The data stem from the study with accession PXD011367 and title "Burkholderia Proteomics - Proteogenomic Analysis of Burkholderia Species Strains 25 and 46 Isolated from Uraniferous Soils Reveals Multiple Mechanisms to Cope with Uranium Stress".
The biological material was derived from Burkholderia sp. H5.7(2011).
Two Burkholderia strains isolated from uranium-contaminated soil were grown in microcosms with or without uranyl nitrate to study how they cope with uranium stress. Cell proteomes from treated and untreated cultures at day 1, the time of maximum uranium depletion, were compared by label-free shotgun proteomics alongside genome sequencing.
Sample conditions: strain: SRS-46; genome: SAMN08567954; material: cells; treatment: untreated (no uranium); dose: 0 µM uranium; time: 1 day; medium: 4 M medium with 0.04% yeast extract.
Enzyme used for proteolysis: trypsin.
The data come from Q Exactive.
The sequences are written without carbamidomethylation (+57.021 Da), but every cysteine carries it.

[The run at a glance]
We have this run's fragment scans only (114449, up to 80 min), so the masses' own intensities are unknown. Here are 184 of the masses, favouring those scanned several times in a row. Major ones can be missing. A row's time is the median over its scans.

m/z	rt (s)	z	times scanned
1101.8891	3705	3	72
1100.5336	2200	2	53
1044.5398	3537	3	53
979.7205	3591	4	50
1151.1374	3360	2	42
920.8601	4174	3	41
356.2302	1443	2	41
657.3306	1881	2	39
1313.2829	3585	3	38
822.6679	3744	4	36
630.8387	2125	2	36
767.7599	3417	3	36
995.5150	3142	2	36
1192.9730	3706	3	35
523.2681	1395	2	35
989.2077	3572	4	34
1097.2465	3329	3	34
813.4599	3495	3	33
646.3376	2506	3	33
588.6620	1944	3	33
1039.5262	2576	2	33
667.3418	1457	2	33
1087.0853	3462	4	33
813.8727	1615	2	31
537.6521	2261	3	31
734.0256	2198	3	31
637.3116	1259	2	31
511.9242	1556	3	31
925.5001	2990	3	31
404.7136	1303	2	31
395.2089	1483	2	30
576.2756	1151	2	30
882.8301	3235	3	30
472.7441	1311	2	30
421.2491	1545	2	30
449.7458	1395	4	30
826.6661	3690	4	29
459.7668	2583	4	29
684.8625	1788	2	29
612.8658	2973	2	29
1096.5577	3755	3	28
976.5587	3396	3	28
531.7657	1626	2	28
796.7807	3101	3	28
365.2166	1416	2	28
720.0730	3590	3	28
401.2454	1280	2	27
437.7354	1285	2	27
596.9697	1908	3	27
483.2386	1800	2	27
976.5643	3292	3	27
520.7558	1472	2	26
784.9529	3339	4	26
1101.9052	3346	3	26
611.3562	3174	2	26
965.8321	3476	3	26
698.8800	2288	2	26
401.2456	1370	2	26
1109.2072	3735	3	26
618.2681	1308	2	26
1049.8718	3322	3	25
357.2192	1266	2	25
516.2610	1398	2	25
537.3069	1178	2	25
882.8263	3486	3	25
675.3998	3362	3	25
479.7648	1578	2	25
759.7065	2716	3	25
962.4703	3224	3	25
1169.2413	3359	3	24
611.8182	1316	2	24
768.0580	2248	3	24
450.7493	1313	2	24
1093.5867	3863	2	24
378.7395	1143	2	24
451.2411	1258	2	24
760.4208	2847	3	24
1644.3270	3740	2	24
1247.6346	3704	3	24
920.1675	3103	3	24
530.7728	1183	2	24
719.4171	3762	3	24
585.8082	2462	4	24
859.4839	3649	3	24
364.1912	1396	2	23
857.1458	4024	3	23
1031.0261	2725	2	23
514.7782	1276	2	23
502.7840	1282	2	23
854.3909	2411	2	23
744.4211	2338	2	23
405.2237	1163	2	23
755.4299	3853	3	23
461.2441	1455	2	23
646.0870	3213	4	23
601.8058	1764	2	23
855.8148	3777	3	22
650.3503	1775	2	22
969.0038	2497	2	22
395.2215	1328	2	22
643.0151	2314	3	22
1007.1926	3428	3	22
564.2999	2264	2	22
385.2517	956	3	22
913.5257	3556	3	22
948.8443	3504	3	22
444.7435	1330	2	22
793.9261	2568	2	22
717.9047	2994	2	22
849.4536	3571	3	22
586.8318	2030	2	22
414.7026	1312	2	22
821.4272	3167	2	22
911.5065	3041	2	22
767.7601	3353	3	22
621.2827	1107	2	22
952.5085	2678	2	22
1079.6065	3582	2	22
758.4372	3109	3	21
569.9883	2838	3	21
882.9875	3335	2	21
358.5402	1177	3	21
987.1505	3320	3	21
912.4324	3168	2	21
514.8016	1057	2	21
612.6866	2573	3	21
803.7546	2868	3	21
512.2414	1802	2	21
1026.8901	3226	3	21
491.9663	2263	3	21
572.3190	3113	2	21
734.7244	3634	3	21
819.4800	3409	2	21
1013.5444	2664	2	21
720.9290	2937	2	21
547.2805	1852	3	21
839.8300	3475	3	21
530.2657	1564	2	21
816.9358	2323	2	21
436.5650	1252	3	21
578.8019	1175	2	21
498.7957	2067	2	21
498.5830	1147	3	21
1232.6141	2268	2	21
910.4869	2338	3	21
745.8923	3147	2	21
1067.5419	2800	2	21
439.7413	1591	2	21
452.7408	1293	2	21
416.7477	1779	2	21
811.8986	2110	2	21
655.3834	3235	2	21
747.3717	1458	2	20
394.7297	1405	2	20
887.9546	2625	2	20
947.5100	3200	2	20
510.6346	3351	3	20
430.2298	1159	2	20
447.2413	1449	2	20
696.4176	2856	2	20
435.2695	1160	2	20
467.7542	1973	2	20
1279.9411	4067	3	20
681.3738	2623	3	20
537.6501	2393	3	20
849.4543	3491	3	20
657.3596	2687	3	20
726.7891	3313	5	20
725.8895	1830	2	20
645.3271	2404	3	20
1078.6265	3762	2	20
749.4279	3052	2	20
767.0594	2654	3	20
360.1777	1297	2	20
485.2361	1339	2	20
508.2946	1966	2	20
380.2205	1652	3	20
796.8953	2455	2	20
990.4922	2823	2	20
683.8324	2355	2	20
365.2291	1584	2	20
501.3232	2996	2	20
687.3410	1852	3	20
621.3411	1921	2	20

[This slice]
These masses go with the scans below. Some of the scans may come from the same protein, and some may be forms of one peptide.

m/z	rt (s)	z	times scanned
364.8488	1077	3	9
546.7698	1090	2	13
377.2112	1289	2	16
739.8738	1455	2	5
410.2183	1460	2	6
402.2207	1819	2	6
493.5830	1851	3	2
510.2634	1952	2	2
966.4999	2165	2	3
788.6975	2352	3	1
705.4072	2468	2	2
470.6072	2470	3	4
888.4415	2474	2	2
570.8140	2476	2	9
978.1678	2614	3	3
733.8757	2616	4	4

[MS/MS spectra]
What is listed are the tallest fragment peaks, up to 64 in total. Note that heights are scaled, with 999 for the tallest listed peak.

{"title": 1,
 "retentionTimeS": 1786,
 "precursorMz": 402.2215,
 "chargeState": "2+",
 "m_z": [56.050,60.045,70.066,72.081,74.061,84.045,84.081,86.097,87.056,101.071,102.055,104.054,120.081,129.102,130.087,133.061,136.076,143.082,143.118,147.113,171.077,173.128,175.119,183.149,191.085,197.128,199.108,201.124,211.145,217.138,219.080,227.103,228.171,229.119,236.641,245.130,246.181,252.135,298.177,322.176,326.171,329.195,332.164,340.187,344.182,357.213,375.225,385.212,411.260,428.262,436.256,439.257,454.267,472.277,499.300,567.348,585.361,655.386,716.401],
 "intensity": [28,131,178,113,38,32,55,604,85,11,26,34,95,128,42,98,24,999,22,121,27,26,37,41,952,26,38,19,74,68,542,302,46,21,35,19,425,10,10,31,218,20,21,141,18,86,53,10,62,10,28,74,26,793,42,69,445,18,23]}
Peptide call: SMLPEVK
How sure: high
Next best: none
Assignments:
147.113 → y1
246.181 → y2
375.225 → y3
472.277 → y4
236.641 → y4^2+
585.361 → y5
716.401 → y6
219.080 → b2
332.164 → b3
129.102 → y1-H2O
130.087 → y1-NH3
228.171 → y2-H2O
357.213 → y3-H2O
454.267 → y4-H2O
567.348 → y5-H2O
60.045 → a1
191.085 → a2
183.149 → internal LP-CO
199.108 → internal PE-CO
201.124 → internal EV-CO
211.145 → internal LP
217.138 → internal ML-CO
227.103 → internal PE
229.119 → internal EV
245.130 → internal ML
322.176 → internal LPE-H2O
326.171 → internal PEV
340.187 → internal LPE
439.257 → internal LPEV
70.066 → imm P
72.081 → imm V
84.045 → imm E-H2O
84.081 → imm K-NH3
86.097 → imm L/I
102.055 → imm E
104.054 → imm M

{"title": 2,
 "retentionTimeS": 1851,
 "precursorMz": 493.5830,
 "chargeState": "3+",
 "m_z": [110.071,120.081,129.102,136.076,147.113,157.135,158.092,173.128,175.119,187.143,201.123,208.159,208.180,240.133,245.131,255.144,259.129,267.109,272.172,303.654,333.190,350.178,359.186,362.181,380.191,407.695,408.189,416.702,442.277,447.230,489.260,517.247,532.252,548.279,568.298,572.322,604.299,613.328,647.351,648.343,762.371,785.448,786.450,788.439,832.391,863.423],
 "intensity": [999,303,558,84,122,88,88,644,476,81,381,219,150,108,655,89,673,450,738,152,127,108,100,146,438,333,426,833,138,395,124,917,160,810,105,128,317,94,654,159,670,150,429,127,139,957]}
Peptide call: HELHVTDVTNASR
How sure: high
Next best: none
Assignments:
175.119 → y1
333.190 → y3
447.230 → y4
548.279 → y5
647.351 → y6
762.371 → y7
863.423 → y8
267.109 → b2
380.191 → b3
517.247 → b4
259.129 → b4^2+
359.186 → b6^2+
832.391 → b7
416.702 → b7^2+
158.092 → y1-NH3
362.181 → b3-H2O
350.178 → b6-H2O^2+
407.695 → b7-H2O^2+
489.260 → a4
173.128 → internal VT-CO
201.123 → internal VT
110.071 → imm H

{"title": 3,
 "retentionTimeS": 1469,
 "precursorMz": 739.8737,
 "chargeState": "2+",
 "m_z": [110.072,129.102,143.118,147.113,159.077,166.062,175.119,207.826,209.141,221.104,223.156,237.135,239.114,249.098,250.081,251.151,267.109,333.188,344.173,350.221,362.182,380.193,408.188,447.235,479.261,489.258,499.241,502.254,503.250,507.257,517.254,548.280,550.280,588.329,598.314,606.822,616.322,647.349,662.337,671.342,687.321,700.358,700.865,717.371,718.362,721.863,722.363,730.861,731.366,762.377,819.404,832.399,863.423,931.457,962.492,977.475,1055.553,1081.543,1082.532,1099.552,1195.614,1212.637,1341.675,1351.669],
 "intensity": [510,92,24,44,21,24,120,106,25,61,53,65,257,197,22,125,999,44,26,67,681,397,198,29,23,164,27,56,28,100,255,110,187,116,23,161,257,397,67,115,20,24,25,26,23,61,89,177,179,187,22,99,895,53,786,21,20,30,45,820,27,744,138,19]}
Same neutral mass as scan 2, at another charge, but 6 min earlier. Recurring here: scan 2's b7, y1, y3, y4, y5, y6, y7 and y8.
Peptide call: HELHVTDVTNASR
How sure: high
Next best: none
Assignments:
175.119 → y1
333.188 → y3
447.235 → y4
548.280 → y5
647.349 → y6
762.377 → y7
863.423 → y8
962.492 → y9
1099.552 → y10
550.280 → y10^2+
1212.637 → y11
606.822 → y11^2+
1341.675 → y12
671.342 → y12^2+
267.109 → b2
380.193 → b3
517.254 → b4
616.322 → b5
717.371 → b6
832.399 → b7
931.457 → b8
1081.543 → y10-H2O
1082.532 → y10-NH3
1195.614 → y11-NH3
662.337 → y12-H2O^2+
249.098 → b2-H2O
362.182 → b3-H2O
499.241 → b4-H2O
598.314 → b5-H2O
239.114 → a2
489.258 → a4
588.329 → a5
730.861 → p-H2O^2+
731.366 → p-NH3^2+
159.077 → internal AS
209.141 → internal HV-CO
223.156 → internal LH-CO
237.135 → internal HV
251.151 → internal LH
350.221 → internal LHV
479.261 → internal ELHV
110.072 → imm H

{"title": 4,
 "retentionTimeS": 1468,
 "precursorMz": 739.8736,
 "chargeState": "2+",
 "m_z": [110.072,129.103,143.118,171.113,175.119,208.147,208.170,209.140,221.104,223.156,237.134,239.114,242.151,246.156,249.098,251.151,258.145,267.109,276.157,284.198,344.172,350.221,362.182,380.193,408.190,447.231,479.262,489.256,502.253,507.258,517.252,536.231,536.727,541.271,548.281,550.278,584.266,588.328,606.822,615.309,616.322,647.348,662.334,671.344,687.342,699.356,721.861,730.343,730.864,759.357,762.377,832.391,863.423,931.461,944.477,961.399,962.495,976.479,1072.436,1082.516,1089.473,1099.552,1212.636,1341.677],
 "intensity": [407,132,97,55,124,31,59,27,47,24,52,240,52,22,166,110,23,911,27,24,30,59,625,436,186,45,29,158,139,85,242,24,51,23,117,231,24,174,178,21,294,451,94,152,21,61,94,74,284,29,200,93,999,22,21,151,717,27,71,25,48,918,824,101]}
The same precursor as scan 3 and at about the same time. The peaks in common include scan 3's y8, y9, y10, y10^2+, y11, y11^2+, y12 and y12^2+.
Peptide call: HELHVTDVTNASR
How sure: high
Next best: none
Assignments:
175.119 → y1
447.231 → y4
548.281 → y5
647.348 → y6
762.377 → y7
863.423 → y8
962.495 → y9
1099.552 → y10
550.278 → y10^2+
1212.636 → y11
606.822 → y11^2+
1341.677 → y12
671.344 → y12^2+
267.109 → b2
380.193 → b3
517.252 → b4
616.322 → b5
832.391 → b7
931.461 → b8
944.477 → y9-H2O
1082.516 → y10-NH3
541.271 → y10-H2O^2+
662.334 → y12-H2O^2+
249.098 → b2-H2O
362.182 → b3-H2O
699.356 → b6-H2O
239.114 → a2
489.256 → a4
588.328 → a5
730.864 → p-H2O^2+
209.140 → internal HV-CO
223.156 → internal LH-CO
237.134 → internal HV
251.151 → internal LH
350.221 → internal LHV
479.262 → internal ELHV
110.072 → imm H

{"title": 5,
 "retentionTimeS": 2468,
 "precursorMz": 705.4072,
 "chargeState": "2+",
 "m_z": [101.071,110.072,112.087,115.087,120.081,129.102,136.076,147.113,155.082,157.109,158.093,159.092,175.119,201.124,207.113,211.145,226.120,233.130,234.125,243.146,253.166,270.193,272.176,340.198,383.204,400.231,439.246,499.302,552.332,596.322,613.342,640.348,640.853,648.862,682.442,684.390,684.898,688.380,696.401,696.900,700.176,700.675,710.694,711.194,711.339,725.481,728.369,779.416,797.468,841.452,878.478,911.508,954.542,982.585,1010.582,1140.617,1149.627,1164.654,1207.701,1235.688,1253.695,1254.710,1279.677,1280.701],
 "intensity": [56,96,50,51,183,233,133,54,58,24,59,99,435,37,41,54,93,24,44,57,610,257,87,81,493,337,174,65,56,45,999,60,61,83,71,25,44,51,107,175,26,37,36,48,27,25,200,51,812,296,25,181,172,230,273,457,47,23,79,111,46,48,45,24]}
Peptide call: IRWILDNVPGAR
How sure: high
Next best: none
Assignments:
175.119 → y1
400.231 → y4
499.302 → y5
613.342 → y6
728.369 → y7
841.452 → y8
954.542 → y9
1140.617 → y10
648.862 → y11^2+
270.193 → b2
682.442 → b5
797.468 → b6
911.508 → b7
1010.582 → b8
1164.654 → b10
1235.688 → b11
157.109 → y1-H2O
158.093 → y1-NH3
383.204 → y4-NH3
711.339 → y7-NH3
640.348 → y11-NH3^2+
253.166 → b2-NH3
439.246 → b3-NH3
552.332 → b4-NH3
982.585 → a8
1207.701 → a11
696.401 → p-H2O^2+
155.082 → internal PG
226.120 → internal PGA
112.087 → imm R-NH3
159.092 → imm W
640.853 → y11-NH3^2+ isotope
696.900 → p-H2O^2+ isotope

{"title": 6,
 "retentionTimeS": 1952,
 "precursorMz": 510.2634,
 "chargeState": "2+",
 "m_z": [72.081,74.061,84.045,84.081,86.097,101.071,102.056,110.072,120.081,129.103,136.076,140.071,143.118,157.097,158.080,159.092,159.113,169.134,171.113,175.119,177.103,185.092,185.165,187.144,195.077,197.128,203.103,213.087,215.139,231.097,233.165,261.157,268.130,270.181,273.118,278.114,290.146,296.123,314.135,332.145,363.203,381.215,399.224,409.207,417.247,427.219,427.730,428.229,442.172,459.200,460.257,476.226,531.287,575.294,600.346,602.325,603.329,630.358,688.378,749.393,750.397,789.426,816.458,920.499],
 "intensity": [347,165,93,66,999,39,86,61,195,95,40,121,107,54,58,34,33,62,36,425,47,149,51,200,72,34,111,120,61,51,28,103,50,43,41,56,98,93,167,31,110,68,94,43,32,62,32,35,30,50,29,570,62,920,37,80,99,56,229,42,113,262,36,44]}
Peptide call: ETTIVWDR
How sure: high
Next best: none
Assignments:
175.119 → y1
290.146 → y2
476.226 → y3
575.294 → y4
688.378 → y5
789.426 → y6
231.097 → b2
332.145 → b3
273.118 → y2-NH3
459.200 → y3-NH3
213.087 → b2-H2O
314.135 → b3-H2O
427.219 → b4-H2O
102.056 → a1
203.103 → a2
187.144 → internal TI-CO
197.128 → internal TI-H2O
215.139 → internal TI
72.081 → imm V
74.061 → imm T
84.045 → imm E-H2O
86.097 → imm L/I
159.092 → imm W

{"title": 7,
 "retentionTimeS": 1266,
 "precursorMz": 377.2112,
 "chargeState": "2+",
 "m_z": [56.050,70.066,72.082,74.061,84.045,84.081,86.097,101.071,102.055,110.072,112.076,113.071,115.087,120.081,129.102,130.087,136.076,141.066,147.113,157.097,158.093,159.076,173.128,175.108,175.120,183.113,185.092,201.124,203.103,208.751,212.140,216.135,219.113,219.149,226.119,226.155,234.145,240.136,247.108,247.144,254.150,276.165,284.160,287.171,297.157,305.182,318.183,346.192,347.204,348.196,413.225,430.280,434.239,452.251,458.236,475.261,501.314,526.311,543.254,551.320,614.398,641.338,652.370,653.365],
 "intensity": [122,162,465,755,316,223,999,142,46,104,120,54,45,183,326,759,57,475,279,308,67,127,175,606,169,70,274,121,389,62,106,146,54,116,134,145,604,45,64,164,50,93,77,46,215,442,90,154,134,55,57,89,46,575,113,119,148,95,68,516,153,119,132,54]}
Peptide call: TTVFASK
How sure: high
Next best: none
Assignments:
147.113 → y1
234.145 → y2
305.182 → y3
452.251 → y4
551.320 → y5
276.165 → y5^2+
652.370 → y6
203.103 → b2
129.102 → y1-H2O
130.087 → y1-NH3
216.135 → y2-H2O
287.171 → y3-H2O
434.239 → y4-H2O
185.092 → b2-H2O
284.160 → b3-H2O
74.061 → a1
175.108 → a2
141.066 → internal AS-H2O
159.076 → internal AS
173.128 → internal TV-CO
183.113 → internal TV-H2O
201.124 → internal TV
219.113 → internal FA
219.149 → internal VF-CO
247.144 → internal VF
318.183 → internal VFA
72.082 → imm V
84.081 → imm K-NH3
120.081 → imm F

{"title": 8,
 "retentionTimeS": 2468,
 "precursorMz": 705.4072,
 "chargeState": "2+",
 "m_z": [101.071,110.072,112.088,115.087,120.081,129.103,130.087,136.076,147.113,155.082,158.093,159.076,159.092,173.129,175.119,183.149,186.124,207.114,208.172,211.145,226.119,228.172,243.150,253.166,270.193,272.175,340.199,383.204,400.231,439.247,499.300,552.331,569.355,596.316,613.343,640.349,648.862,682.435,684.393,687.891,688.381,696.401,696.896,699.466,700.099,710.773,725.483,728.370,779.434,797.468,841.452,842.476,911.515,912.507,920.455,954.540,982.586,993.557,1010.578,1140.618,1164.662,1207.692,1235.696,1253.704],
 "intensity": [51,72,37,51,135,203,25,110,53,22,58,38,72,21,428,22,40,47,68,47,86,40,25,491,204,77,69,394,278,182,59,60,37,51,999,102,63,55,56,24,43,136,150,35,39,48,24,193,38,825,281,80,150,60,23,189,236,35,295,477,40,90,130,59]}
Same precursor as scan 5 and at about the same time. Shared peaks include that scan's y4, y5, y6, y7, y8, y9, y10 and y11^2+.
Peptide call: IRWILDNVPGAR
How sure: high
Next best: none
Assignments:
175.119 → y1
400.231 → y4
499.300 → y5
613.343 → y6
728.370 → y7
841.452 → y8
954.540 → y9
1140.618 → y10
648.862 → y11^2+
270.193 → b2
569.355 → b4
682.435 → b5
797.468 → b6
911.515 → b7
1010.578 → b8
1164.662 → b10
1235.696 → b11
158.093 → y1-NH3
383.204 → y4-NH3
596.316 → y6-NH3
640.349 → y11-NH3^2+
253.166 → b2-NH3
439.247 → b3-NH3
552.331 → b4-NH3
993.557 → b8-NH3
982.586 → a8
1207.692 → a11
696.401 → p-H2O^2+
696.896 → p-NH3^2+
155.082 → internal PG
226.119 → internal PGA
112.088 → imm R-NH3
159.092 → imm W

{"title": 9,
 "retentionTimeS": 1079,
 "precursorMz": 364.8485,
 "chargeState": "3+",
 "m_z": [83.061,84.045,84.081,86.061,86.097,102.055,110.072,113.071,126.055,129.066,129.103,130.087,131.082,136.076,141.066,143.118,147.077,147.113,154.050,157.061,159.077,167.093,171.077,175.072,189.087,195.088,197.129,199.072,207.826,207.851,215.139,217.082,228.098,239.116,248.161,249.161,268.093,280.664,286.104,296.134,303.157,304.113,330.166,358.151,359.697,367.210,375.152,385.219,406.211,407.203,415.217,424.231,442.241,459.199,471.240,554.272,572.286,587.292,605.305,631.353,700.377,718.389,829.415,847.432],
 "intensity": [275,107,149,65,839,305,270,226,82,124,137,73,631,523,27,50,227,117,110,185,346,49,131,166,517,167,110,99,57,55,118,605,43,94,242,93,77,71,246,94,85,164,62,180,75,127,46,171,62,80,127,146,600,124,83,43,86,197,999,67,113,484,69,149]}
Peptide call: ASSEIYGHTK
How sure: high
Next best: none
Assignments:
147.113 → y1
248.161 → y2
385.219 → y3
442.241 → y4
605.305 → y5
303.157 → y5^2+
718.389 → y6
359.697 → y6^2+
847.432 → y7
159.077 → b2
375.152 → b4
129.103 → y1-H2O
130.087 → y1-NH3
367.210 → y3-H2O
424.231 → y4-H2O
587.292 → y5-H2O
700.377 → y6-H2O
829.415 → y7-H2O
415.217 → y7-H2O^2+
141.066 → b2-H2O
228.098 → b3-H2O
131.082 → a2
147.077 → internal SS-CO
157.061 → internal SS-H2O
167.093 → internal GH-CO
175.072 → internal SS
189.087 → internal SE-CO
195.088 → internal GH
199.072 → internal SE-H2O
217.082 → internal SE
239.116 → internal HT
286.104 → internal SSE-H2O
296.134 → internal GHT
304.113 → internal SSE
330.166 → internal SEI
358.151 → internal YGH
459.199 → internal YGHT
84.045 → imm E-H2O
84.081 → imm K-NH3
86.097 → imm L/I
102.055 → imm E
110.072 → imm H
136.076 → imm Y

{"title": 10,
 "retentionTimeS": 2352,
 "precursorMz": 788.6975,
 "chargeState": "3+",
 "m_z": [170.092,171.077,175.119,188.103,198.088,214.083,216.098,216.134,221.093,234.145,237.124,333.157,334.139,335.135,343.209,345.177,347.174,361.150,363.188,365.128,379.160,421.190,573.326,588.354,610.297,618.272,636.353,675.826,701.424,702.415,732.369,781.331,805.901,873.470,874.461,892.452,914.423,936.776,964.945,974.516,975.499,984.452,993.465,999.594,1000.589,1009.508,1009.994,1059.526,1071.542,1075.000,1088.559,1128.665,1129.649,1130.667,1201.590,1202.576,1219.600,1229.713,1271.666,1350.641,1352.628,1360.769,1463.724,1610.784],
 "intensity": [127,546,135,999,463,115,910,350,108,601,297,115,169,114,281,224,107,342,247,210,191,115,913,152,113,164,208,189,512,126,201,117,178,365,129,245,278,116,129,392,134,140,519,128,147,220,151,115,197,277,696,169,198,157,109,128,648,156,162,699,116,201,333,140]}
Peptide call: NTYGTGCFLMMNTGDKPIESK
How sure: high
Next best: none
Assignments:
234.145 → y2
363.188 → y3
573.326 → y5
701.424 → y6
873.470 → y8
974.516 → y9
1088.559 → y10
1219.600 → y11
610.297 → y11^2+
1350.641 → y12
675.826 → y12^2+
1463.724 → y13
732.369 → y13^2+
1610.784 → y14
805.901 → y14^2+
914.423 → y16^2+
964.945 → y17^2+
993.465 → y18^2+
1075.000 → y19^2+
216.098 → b2
379.160 → b3
216.134 → y2-H2O
345.177 → y3-H2O
1071.542 → y10-NH3
1201.590 → y11-H2O
1202.576 → y11-NH3
984.452 → y18-H2O^2+
198.088 → b2-H2O
361.150 → b3-H2O
188.103 → a2
221.093 → internal YG
365.128 → internal GCF
421.190 → internal CFL

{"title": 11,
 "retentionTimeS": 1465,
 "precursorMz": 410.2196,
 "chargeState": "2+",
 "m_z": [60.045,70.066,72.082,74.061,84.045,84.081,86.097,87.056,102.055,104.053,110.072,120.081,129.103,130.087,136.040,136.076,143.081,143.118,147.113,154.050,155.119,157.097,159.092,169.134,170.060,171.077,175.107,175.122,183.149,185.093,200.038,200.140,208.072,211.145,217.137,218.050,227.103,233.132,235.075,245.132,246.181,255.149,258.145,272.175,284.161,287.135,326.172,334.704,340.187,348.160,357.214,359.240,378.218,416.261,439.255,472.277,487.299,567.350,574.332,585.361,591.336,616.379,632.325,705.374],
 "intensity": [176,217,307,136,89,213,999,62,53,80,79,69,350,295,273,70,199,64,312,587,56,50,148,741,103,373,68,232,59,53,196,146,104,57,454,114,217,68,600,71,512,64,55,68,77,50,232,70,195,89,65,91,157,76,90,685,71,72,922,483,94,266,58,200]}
Compared with scan 1, this peptide measures about 16.00 Da heavier. Shared peaks include scan 1's y1, y2, y4 and y5. Moved by the same mass: that scan's b2 to 235.075, b3 to 348.160.
Peptide call: SM(ox)LPEVK
How sure: fairly high
Next best: none
Assignments:
147.113 → y1
246.181 → y2
472.277 → y4
585.361 → y5
235.075 → b2
348.160 → b3
129.103 → y1-H2O
130.087 → y1-NH3
357.214 → y3-H2O
567.350 → y5-H2O
171.077 → b2-CH4SO
284.161 → b3-CH4SO
60.045 → a1
378.218 → p-CH4SO^2+
326.172 → internal PEV
340.187 → internal LPE
439.255 → internal LPEV
70.066 → imm P
72.082 → imm V
84.045 → imm E-H2O
84.081 → imm K-NH3
86.097 → imm L/I
102.055 → imm E
104.053 → imm M

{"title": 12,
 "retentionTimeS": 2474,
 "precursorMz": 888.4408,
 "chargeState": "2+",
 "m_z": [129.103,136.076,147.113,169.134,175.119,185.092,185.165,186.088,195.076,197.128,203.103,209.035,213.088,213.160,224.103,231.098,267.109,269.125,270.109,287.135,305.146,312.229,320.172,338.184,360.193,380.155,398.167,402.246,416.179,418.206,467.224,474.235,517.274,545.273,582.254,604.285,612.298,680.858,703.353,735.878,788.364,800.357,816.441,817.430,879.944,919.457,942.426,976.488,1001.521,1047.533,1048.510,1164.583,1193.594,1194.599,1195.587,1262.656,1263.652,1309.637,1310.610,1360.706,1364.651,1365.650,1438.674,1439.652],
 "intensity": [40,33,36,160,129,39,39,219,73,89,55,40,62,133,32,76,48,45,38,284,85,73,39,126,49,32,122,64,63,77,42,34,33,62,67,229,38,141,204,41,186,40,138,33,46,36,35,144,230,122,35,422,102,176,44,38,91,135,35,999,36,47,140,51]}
Peptide call: ETGQPVYNAIVWQDR
How sure: high
Next best: none
Assignments:
175.119 → y1
418.206 → y3
604.285 → y4
703.353 → y5
816.441 → y6
1001.521 → y8
1164.583 → y9
1263.652 → y10
1360.706 → y11
680.858 → y11^2+
231.098 → b2
416.179 → b4
612.298 → b6
735.878 → y12-H2O^2+
213.088 → b2-H2O
270.109 → b3-H2O
398.167 → b4-H2O
942.426 → b9-H2O
203.103 → a2
169.134 → internal PV-CO
185.165 → internal IV-CO
186.088 → internal GQ
197.128 → internal PV
213.160 → internal IV
269.125 → internal TGQ-H2O
287.135 → internal TGQ
360.193 → internal PVY
474.235 → internal PVYN
545.273 → internal PVYNA
136.076 → imm Y

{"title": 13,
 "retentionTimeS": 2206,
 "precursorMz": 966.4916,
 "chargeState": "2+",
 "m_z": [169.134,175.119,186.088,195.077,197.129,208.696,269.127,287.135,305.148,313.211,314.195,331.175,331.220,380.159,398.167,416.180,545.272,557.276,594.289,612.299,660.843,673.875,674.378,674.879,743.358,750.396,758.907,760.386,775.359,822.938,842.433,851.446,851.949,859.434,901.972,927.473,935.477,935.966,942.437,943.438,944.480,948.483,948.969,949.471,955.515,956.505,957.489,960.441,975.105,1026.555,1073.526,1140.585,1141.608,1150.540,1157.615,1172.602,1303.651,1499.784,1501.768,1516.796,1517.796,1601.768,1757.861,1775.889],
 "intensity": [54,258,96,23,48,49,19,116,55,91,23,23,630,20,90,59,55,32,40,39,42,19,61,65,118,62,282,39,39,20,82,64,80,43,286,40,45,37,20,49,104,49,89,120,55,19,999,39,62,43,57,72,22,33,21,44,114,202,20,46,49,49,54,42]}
Relative to scan 12, the neutral mass is about 156.10 Da heavier. Recurring here: scan 12's b4, b6 and y1. Moved by the same mass, divided by the ion's charge: scan 12's y4 to 760.386 (y5 here), y8 to 1157.615 (y9 here), y11 to 1516.796 (y12 here), y11^2+ to 758.907 (y12^2+ here).
Peptide call: ETGQPVYNAIVWQDRR
How sure: high
Next best: none
Assignments:
175.119 → y1
331.220 → y2
760.386 → y5
1157.615 → y9
660.843 → y10^2+
1516.796 → y12
758.907 → y12^2+
822.938 → y13^2+
851.446 → y14^2+
901.972 → y15^2+
416.180 → b4
612.299 → b6
775.359 → b7
960.441 → b9
1073.526 → b10
1172.602 → b11
1601.768 → b14
1757.861 → b15
313.211 → y2-H2O
314.195 → y2-NH3
557.276 → y4-NH3
743.358 → y5-NH3
842.433 → y6-NH3
955.515 → y7-NH3
1026.555 → y8-NH3
1140.585 → y9-NH3
1303.651 → y10-NH3
1499.784 → y12-NH3
750.396 → y12-NH3^2+
398.167 → b4-H2O
594.289 → b6-H2O
942.437 → b9-H2O
957.489 → p-H2O^2+
169.134 → internal PV-CO
186.088 → internal GQ
197.129 → internal PV
269.127 → internal TGQ-H2O
287.135 → internal TGQ
545.272 → internal PVYNA
851.949 → y14^2+ isotope
1517.796 → y12 isotope

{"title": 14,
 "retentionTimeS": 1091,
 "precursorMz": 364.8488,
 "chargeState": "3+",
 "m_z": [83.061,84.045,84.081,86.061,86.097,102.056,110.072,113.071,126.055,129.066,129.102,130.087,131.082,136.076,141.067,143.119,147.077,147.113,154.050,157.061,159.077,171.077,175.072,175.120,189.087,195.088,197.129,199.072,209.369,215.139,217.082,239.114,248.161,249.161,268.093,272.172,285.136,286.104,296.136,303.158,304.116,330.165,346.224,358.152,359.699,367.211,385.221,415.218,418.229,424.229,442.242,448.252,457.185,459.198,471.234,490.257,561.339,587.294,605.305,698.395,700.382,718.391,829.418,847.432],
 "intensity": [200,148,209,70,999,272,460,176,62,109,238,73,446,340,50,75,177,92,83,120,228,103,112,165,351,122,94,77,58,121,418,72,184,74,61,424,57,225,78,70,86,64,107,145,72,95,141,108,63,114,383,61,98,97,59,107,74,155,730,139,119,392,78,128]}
The same precursor as scan 9 and at about the same time. Recurring here: that scan's y2, y3, y4, y5, y5^2+, y6, y6^2+ and y7.
Peptide call: ASSEIYGHTK
How sure: high
Next best: none
Assignments:
147.113 → y1
248.161 → y2
385.221 → y3
442.242 → y4
605.305 → y5
303.158 → y5^2+
718.391 → y6
359.699 → y6^2+
847.432 → y7
159.077 → b2
129.102 → y1-H2O
130.087 → y1-NH3
367.211 → y3-H2O
424.229 → y4-H2O
587.294 → y5-H2O
700.382 → y6-H2O
829.418 → y7-H2O
415.218 → y7-H2O^2+
141.067 → b2-H2O
131.082 → a2
147.077 → internal SS-CO
157.061 → internal SS-H2O
175.072 → internal SS
189.087 → internal SE-CO
195.088 → internal GH
199.072 → internal SE-H2O
217.082 → internal SE
239.114 → internal HT
286.104 → internal SSE-H2O
296.136 → internal GHT
304.116 → internal SSE
330.165 → internal SEI
358.152 → internal YGH
459.198 → internal YGHT
471.234 → internal IYGH
84.045 → imm E-H2O
84.081 → imm K-NH3
86.097 → imm L/I
102.056 → imm E
110.072 → imm H
136.076 → imm Y

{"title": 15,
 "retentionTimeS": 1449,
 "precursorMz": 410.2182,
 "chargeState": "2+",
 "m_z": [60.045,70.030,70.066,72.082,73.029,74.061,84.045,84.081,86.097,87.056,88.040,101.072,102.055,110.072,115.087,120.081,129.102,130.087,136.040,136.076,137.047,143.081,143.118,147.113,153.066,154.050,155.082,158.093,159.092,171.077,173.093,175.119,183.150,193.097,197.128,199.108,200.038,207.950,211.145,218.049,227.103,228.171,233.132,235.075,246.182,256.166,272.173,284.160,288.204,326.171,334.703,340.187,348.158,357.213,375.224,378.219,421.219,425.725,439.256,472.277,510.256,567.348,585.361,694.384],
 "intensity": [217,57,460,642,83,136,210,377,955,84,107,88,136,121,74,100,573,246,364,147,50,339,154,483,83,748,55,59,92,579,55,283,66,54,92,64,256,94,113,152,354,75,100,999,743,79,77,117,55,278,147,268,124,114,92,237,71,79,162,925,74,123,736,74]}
Same precursor as scan 11 and at about the same time. Recurring here: scan 11's b2, b3, y1, y2, y4 and y5.
Peptide call: SM(ox)LPEVK
How sure: high
Next best: none
Assignments:
147.113 → y1
246.182 → y2
375.224 → y3
472.277 → y4
585.361 → y5
235.075 → b2
348.158 → b3
129.102 → y1-H2O
130.087 → y1-NH3
228.171 → y2-H2O
357.213 → y3-H2O
567.348 → y5-H2O
171.077 → b2-CH4SO
284.160 → b3-CH4SO
510.256 → b5-CH4SO
60.045 → a1
378.219 → p-CH4SO^2+
183.150 → internal LP-CO
199.108 → internal PE-CO
211.145 → internal LP
227.103 → internal PE
326.171 → internal PEV
340.187 → internal LPE
439.256 → internal LPEV
70.066 → imm P
72.082 → imm V
84.045 → imm E-H2O
84.081 → imm K-NH3
86.097 → imm L/I
102.055 → imm E

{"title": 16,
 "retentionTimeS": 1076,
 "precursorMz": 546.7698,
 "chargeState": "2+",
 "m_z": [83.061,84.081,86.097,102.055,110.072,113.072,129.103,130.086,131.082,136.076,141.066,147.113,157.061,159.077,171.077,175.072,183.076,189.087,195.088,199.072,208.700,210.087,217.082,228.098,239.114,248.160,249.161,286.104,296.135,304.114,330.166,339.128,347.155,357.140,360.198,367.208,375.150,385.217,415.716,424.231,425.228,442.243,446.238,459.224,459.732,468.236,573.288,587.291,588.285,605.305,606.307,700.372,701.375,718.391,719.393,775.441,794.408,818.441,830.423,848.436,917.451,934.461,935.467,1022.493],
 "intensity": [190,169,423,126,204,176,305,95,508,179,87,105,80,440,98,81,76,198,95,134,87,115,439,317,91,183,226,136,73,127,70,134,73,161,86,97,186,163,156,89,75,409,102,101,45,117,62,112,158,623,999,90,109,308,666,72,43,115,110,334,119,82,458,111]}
Same neutral mass as scan 14, at another charge and at about the same time. The peaks in common include that scan's b2, y1, y2, y3, y4, y5 and y6.
Peptide call: ASSEIYGHTK
How sure: high
Next best: none
Assignments:
147.113 → y1
248.160 → y2
385.217 → y3
442.243 → y4
605.305 → y5
718.391 → y6
934.461 → y8
159.077 → b2
375.150 → b4
129.103 → y1-H2O
130.086 → y1-NH3
367.208 → y3-H2O
424.231 → y4-H2O
587.291 → y5-H2O
588.285 → y5-NH3
700.372 → y6-H2O
459.224 → y8-NH3^2+
141.066 → b2-H2O
228.098 → b3-H2O
357.140 → b4-H2O
131.082 → a2
347.155 → a4
157.061 → internal SS-H2O
175.072 → internal SS
189.087 → internal SE-CO
195.088 → internal GH
199.072 → internal SE-H2O
217.082 → internal SE
239.114 → internal HT
286.104 → internal SSE-H2O
296.135 → internal GHT
304.114 → internal SSE
330.166 → internal SEI
84.081 → imm K-NH3
86.097 → imm L/I
102.055 → imm E
110.072 → imm H
136.076 → imm Y

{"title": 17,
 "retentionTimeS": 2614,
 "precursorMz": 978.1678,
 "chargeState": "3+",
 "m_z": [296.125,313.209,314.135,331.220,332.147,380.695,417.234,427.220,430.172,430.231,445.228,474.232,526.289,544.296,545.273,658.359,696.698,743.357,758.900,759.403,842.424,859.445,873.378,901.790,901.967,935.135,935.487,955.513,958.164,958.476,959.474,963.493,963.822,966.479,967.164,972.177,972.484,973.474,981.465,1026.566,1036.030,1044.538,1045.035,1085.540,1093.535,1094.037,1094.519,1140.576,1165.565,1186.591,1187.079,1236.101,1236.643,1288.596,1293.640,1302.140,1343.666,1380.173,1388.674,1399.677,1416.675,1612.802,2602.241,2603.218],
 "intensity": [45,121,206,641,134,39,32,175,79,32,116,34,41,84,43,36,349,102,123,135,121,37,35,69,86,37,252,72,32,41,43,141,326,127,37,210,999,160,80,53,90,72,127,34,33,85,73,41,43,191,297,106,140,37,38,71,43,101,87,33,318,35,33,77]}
Relative to scan 13, the neutral mass is about 1000.51 Da heavier. Shared peaks include scan 13's y2, y12^2+ and y15^2+. Shifted by that mass: scan 13's b4 to 1416.675 (b12 here), b6 to 1612.802 (b14 here), b14 to 2602.241 (b22 here).
Peptide call: ETTIVWDRETGQPVYNAIVWQDRR
How sure: high
Next best: none
Assignments:
331.220 → y2
380.695 → y5^2+
859.445 → y6
430.231 → y6^2+
758.900 → y12^2+
901.967 → y15^2+
966.479 → y16^2+
1044.538 → y17^2+
332.147 → b3
445.228 → b4
544.296 → b5
1288.596 → b11
1416.675 → b12
1612.802 → b14
2602.241 → b22
313.209 → y2-H2O
743.357 → y5-NH3
842.424 → y6-NH3
955.513 → y7-NH3
1026.566 → y8-NH3
1140.576 → y9-NH3
1036.030 → y17-NH3^2+
1093.535 → y18-NH3^2+
1186.591 → y19-NH3^2+
1236.101 → y20-NH3^2+
314.135 → b3-H2O
427.220 → b4-H2O
526.289 → b5-H2O
417.234 → a4
1388.674 → a12
972.177 → p-H2O^3+
972.484 → p-NH3^3+
430.172 → internal WQD
474.232 → internal PVYN
545.273 → internal PVYNA
658.359 → internal PVYNAI
759.403 → y12^2+ isotope
1045.035 → y17^2+ isotope
1094.037 → y18-NH3^2+ isotope

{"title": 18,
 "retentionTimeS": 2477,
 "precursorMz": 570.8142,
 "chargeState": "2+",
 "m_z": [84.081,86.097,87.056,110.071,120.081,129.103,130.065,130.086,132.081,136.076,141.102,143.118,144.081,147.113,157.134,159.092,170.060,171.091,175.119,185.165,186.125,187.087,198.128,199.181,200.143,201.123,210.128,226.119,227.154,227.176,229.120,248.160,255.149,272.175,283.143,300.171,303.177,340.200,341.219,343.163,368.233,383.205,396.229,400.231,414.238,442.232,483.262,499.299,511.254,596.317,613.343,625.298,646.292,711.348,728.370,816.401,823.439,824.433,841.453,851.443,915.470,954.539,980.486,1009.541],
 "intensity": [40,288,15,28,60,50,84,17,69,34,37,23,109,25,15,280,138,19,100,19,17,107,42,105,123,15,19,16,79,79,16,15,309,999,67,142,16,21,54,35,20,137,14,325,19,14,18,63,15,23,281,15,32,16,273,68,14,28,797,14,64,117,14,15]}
Relative to scan 5, this peptide measures about 269.19 Da lighter. Shared peaks include scan 5's y1, y4, y5, y6, y7, y8 and y9.
Peptide call: WILDNVPGAR
How sure: high
Next best: none
Assignments:
175.119 → y1
303.177 → y3
400.231 → y4
499.299 → y5
613.343 → y6
728.370 → y7
841.453 → y8
954.539 → y9
300.171 → b2
383.205 → y4-NH3
596.317 → y6-NH3
711.348 → y7-NH3
823.439 → y8-H2O
824.433 → y8-NH3
625.298 → b5-NH3
272.175 → a2
199.181 → internal IL-CO
201.123 → internal LD-CO
226.119 → internal PGA
227.176 → internal IL
229.120 → internal LD
343.163 → internal LDN
442.232 → internal LDNV
86.097 → imm L/I
87.056 → imm N
159.092 → imm W

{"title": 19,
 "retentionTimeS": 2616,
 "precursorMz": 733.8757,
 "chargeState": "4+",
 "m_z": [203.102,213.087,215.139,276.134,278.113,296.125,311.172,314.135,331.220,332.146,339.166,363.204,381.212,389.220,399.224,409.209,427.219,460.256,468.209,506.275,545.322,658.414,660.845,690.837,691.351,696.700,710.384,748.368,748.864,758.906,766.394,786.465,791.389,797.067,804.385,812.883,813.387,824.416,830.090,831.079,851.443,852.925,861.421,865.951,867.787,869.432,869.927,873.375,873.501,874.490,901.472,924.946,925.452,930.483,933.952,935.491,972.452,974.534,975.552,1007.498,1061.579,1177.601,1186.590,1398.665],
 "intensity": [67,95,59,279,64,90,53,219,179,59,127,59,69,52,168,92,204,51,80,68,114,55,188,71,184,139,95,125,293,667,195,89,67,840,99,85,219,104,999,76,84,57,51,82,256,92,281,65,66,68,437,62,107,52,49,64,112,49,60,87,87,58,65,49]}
Same neutral mass as scan 17, at another charge and at about the same time. Shared peaks include that scan's b3, y2 and y12^2+.
Peptide call: ETTIVWDRETGQPVYNAIVWQDRR
How sure: fairly high
Next best: none
Assignments:
331.220 → y2
660.845 → y10^2+
710.384 → y11^2+
758.906 → y12^2+
506.275 → y12^3+
851.443 → y14^2+
696.700 → y17^3+
797.067 → y19^3+
830.090 → y20^3+
867.787 → y21^3+
901.472 → y22^3+
332.146 → b3
1186.590 → y19-NH3^2+
213.087 → b2-H2O
314.135 → b3-H2O
427.219 → b4-H2O
1398.665 → b12-H2O
748.368 → b13-H2O^2+
748.864 → b13-NH3^2+
972.452 → b17-NH3^2+
203.102 → a2
215.139 → internal TI
278.113 → internal YN

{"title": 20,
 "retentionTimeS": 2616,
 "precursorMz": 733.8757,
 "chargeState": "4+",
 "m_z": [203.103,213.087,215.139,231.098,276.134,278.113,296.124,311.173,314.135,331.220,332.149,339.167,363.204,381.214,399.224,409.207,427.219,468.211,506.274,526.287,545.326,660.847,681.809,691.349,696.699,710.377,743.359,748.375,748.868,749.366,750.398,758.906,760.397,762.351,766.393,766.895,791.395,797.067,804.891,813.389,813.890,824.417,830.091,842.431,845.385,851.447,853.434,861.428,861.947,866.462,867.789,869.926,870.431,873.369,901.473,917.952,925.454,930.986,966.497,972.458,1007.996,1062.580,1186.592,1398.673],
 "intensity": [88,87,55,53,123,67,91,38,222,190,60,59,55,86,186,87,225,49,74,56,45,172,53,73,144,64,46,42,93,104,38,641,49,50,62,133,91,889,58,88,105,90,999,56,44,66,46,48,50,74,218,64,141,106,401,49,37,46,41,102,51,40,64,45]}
The same precursor as scan 19 and at about the same time. Shared peaks include scan 19's y12^2+, y12^3+, y14^2+, y17^3+, y19^3+, y20^3+, y21^3+ and y22^3+.
Peptide call: ETTIVWDRETGQPVYNAIVWQDRR
How sure: high
Next best: none
Assignments:
331.220 → y2
760.397 → y5
660.847 → y10^2+
710.377 → y11^2+
758.906 → y12^2+
506.274 → y12^3+
851.447 → y14^2+
966.497 → y16^2+
696.699 → y17^3+
797.067 → y19^3+
830.091 → y20^3+
867.789 → y21^3+
901.473 → y22^3+
231.098 → b2
332.149 → b3
743.359 → y5-NH3
842.431 → y6-NH3
750.398 → y12-NH3^2+
1186.592 → y19-NH3^2+
213.087 → b2-H2O
314.135 → b3-H2O
427.219 → b4-H2O
526.287 → b5-H2O
1398.673 → b12-H2O
748.375 → b13-H2O^2+
748.868 → b13-NH3^2+
972.458 → b17-NH3^2+
203.103 → a2
215.139 → internal TI
278.113 → internal YN
749.366 → b13-NH3^2+ isotope

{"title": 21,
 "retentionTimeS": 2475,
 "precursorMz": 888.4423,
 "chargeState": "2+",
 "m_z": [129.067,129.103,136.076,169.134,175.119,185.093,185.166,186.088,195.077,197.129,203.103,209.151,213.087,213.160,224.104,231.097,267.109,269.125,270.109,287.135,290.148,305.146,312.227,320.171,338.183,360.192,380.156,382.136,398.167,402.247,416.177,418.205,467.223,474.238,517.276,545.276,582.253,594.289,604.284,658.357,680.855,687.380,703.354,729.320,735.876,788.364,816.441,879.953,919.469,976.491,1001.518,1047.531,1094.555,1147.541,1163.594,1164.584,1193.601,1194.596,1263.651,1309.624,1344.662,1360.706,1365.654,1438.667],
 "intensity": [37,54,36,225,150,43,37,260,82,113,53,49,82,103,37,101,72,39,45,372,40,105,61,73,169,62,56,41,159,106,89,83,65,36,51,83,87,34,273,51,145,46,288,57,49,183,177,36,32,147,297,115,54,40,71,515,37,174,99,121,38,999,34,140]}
The same precursor as scan 12 and at about the same time. Shared peaks include that scan's y4, y5, y6, y8, y9, y10, y11 and y11^2+.
Peptide call: ETGQPVYNAIVWQDR
How sure: high
Next best: none
Assignments:
175.119 → y1
290.148 → y2
418.205 → y3
604.284 → y4
703.354 → y5
816.441 → y6
1001.518 → y8
1164.584 → y9
1263.651 → y10
1360.706 → y11
680.855 → y11^2+
231.097 → b2
416.177 → b4
735.876 → y12-H2O^2+
213.087 → b2-H2O
270.109 → b3-H2O
398.167 → b4-H2O
594.289 → b6-H2O
203.103 → a2
169.134 → internal PV-CO
185.166 → internal IV-CO
186.088 → internal GQ
197.129 → internal PV
213.160 → internal IV
269.125 → internal TGQ-H2O
287.135 → internal TGQ
360.192 → internal PVY
474.238 → internal PVYN
545.276 → internal PVYNA
658.357 → internal PVYNAI
136.076 → imm Y

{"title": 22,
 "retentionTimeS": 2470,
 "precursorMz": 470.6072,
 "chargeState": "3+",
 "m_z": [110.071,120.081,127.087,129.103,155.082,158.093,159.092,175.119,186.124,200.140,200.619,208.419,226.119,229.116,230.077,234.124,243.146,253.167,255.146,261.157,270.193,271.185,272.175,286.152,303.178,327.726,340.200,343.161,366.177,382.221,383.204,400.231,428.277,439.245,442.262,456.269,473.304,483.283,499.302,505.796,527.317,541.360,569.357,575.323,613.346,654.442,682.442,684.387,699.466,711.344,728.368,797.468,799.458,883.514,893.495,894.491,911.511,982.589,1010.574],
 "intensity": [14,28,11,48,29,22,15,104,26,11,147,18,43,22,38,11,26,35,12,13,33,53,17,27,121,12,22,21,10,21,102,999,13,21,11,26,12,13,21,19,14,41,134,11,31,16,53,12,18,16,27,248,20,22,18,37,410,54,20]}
The same neutral mass as scan 5, in a different charge state and at about the same time. Shared peaks include that scan's b6, b7, b8, y1, y4, y5, y6 and y7.
Peptide call: IRWILDNVPGAR
How sure: high
Next best: none
Assignments:
175.119 → y1
303.178 → y3
400.231 → y4
200.619 → y4^2+
499.302 → y5
613.346 → y6
728.368 → y7
270.193 → b2
456.269 → b3
569.357 → b4
682.442 → b5
797.468 → b6
911.511 → b7
1010.574 → b8
505.796 → b8^2+
158.093 → y1-NH3
286.152 → y3-NH3
382.221 → y4-H2O
383.204 → y4-NH3
711.344 → y7-NH3
253.167 → b2-NH3
127.087 → b2-NH3^2+
439.245 → b3-NH3
893.495 → b7-H2O
894.491 → b7-NH3
428.277 → a3
541.360 → a4
654.442 → a5
883.514 → a7
982.589 → a8
155.082 → internal PG
226.119 → internal PGA
230.077 → internal DN
343.161 → internal LDN
159.092 → imm W

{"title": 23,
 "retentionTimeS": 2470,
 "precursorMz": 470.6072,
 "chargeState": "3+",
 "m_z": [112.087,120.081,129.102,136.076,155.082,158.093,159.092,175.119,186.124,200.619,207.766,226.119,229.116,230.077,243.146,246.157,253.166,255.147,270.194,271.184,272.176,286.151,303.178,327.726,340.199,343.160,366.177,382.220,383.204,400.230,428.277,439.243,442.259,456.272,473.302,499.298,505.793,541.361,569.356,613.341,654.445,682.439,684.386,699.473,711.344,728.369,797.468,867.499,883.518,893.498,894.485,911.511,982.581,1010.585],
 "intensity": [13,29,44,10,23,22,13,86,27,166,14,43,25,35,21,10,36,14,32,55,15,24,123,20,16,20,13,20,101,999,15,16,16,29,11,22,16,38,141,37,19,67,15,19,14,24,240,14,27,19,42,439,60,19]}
Same precursor as scan 22 and at about the same time. Shared peaks include that scan's b8^2+, y1, y3, y4, y4^2+, y5, y6 and y7.
Peptide call: IRWILDNVPGAR
How sure: high
Next best: none
Assignments:
175.119 → y1
246.157 → y2
303.178 → y3
400.230 → y4
200.619 → y4^2+
499.298 → y5
613.341 → y6
728.369 → y7
270.194 → b2
456.272 → b3
569.356 → b4
682.439 → b5
797.468 → b6
911.511 → b7
1010.585 → b8
505.793 → b8^2+
158.093 → y1-NH3
286.151 → y3-NH3
382.220 → y4-H2O
383.204 → y4-NH3
711.344 → y7-NH3
253.166 → b2-NH3
439.243 → b3-NH3
893.498 → b7-H2O
894.485 → b7-NH3
428.277 → a3
541.361 → a4
654.445 → a5
883.518 → a7
982.581 → a8
155.082 → internal PG
226.119 → internal PGA
230.077 → internal DN
343.160 → internal LDN
112.087 → imm R-NH3
159.092 → imm W

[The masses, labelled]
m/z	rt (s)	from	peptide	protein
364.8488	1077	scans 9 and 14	ASSEIYGHTK	glpK
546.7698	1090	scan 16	ASSEIYGHTK	glpK
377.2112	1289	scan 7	TTVFASK	glpK
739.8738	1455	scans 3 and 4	HELHVTDVTNASR	glpK
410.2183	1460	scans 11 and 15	SM(ox)LPEVK	glpK
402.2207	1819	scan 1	SMLPEVK	glpK
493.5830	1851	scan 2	HELHVTDVTNASR	glpK
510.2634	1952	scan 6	ETTIVWDR	glpK
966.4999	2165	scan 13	ETGQPVYNAIVWQDRR	glpK
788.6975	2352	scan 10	NTYGTGCFLMMNTGDKPIESK	glpK
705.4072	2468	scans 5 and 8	IRWILDNVPGAR	glpK
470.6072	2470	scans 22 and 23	IRWILDNVPGAR	glpK
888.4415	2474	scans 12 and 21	ETGQPVYNAIVWQDR	glpK
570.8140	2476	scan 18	WILDNVPGAR	glpK
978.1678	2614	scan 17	ETTIVWDRETGQPVYNAIVWQDRR	glpK
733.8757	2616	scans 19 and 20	ETTIVWDRETGQPVYNAIVWQDRR	glpK

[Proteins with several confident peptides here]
- Scans 1, 2, 3, 4, 5, 6, 7, 8, 9, 10, 11, 12, 13, 14, 15, 16, 17, 18, 19, 20, 21, 22 and 23: 11 peptides of Glycerol kinase (glpK, A0ABD6Q9M5, Burkholderia ubonensis). These scans cover residues 84-107, 141-152, 176-188, 212-235 and 262-282 of its 500 residues.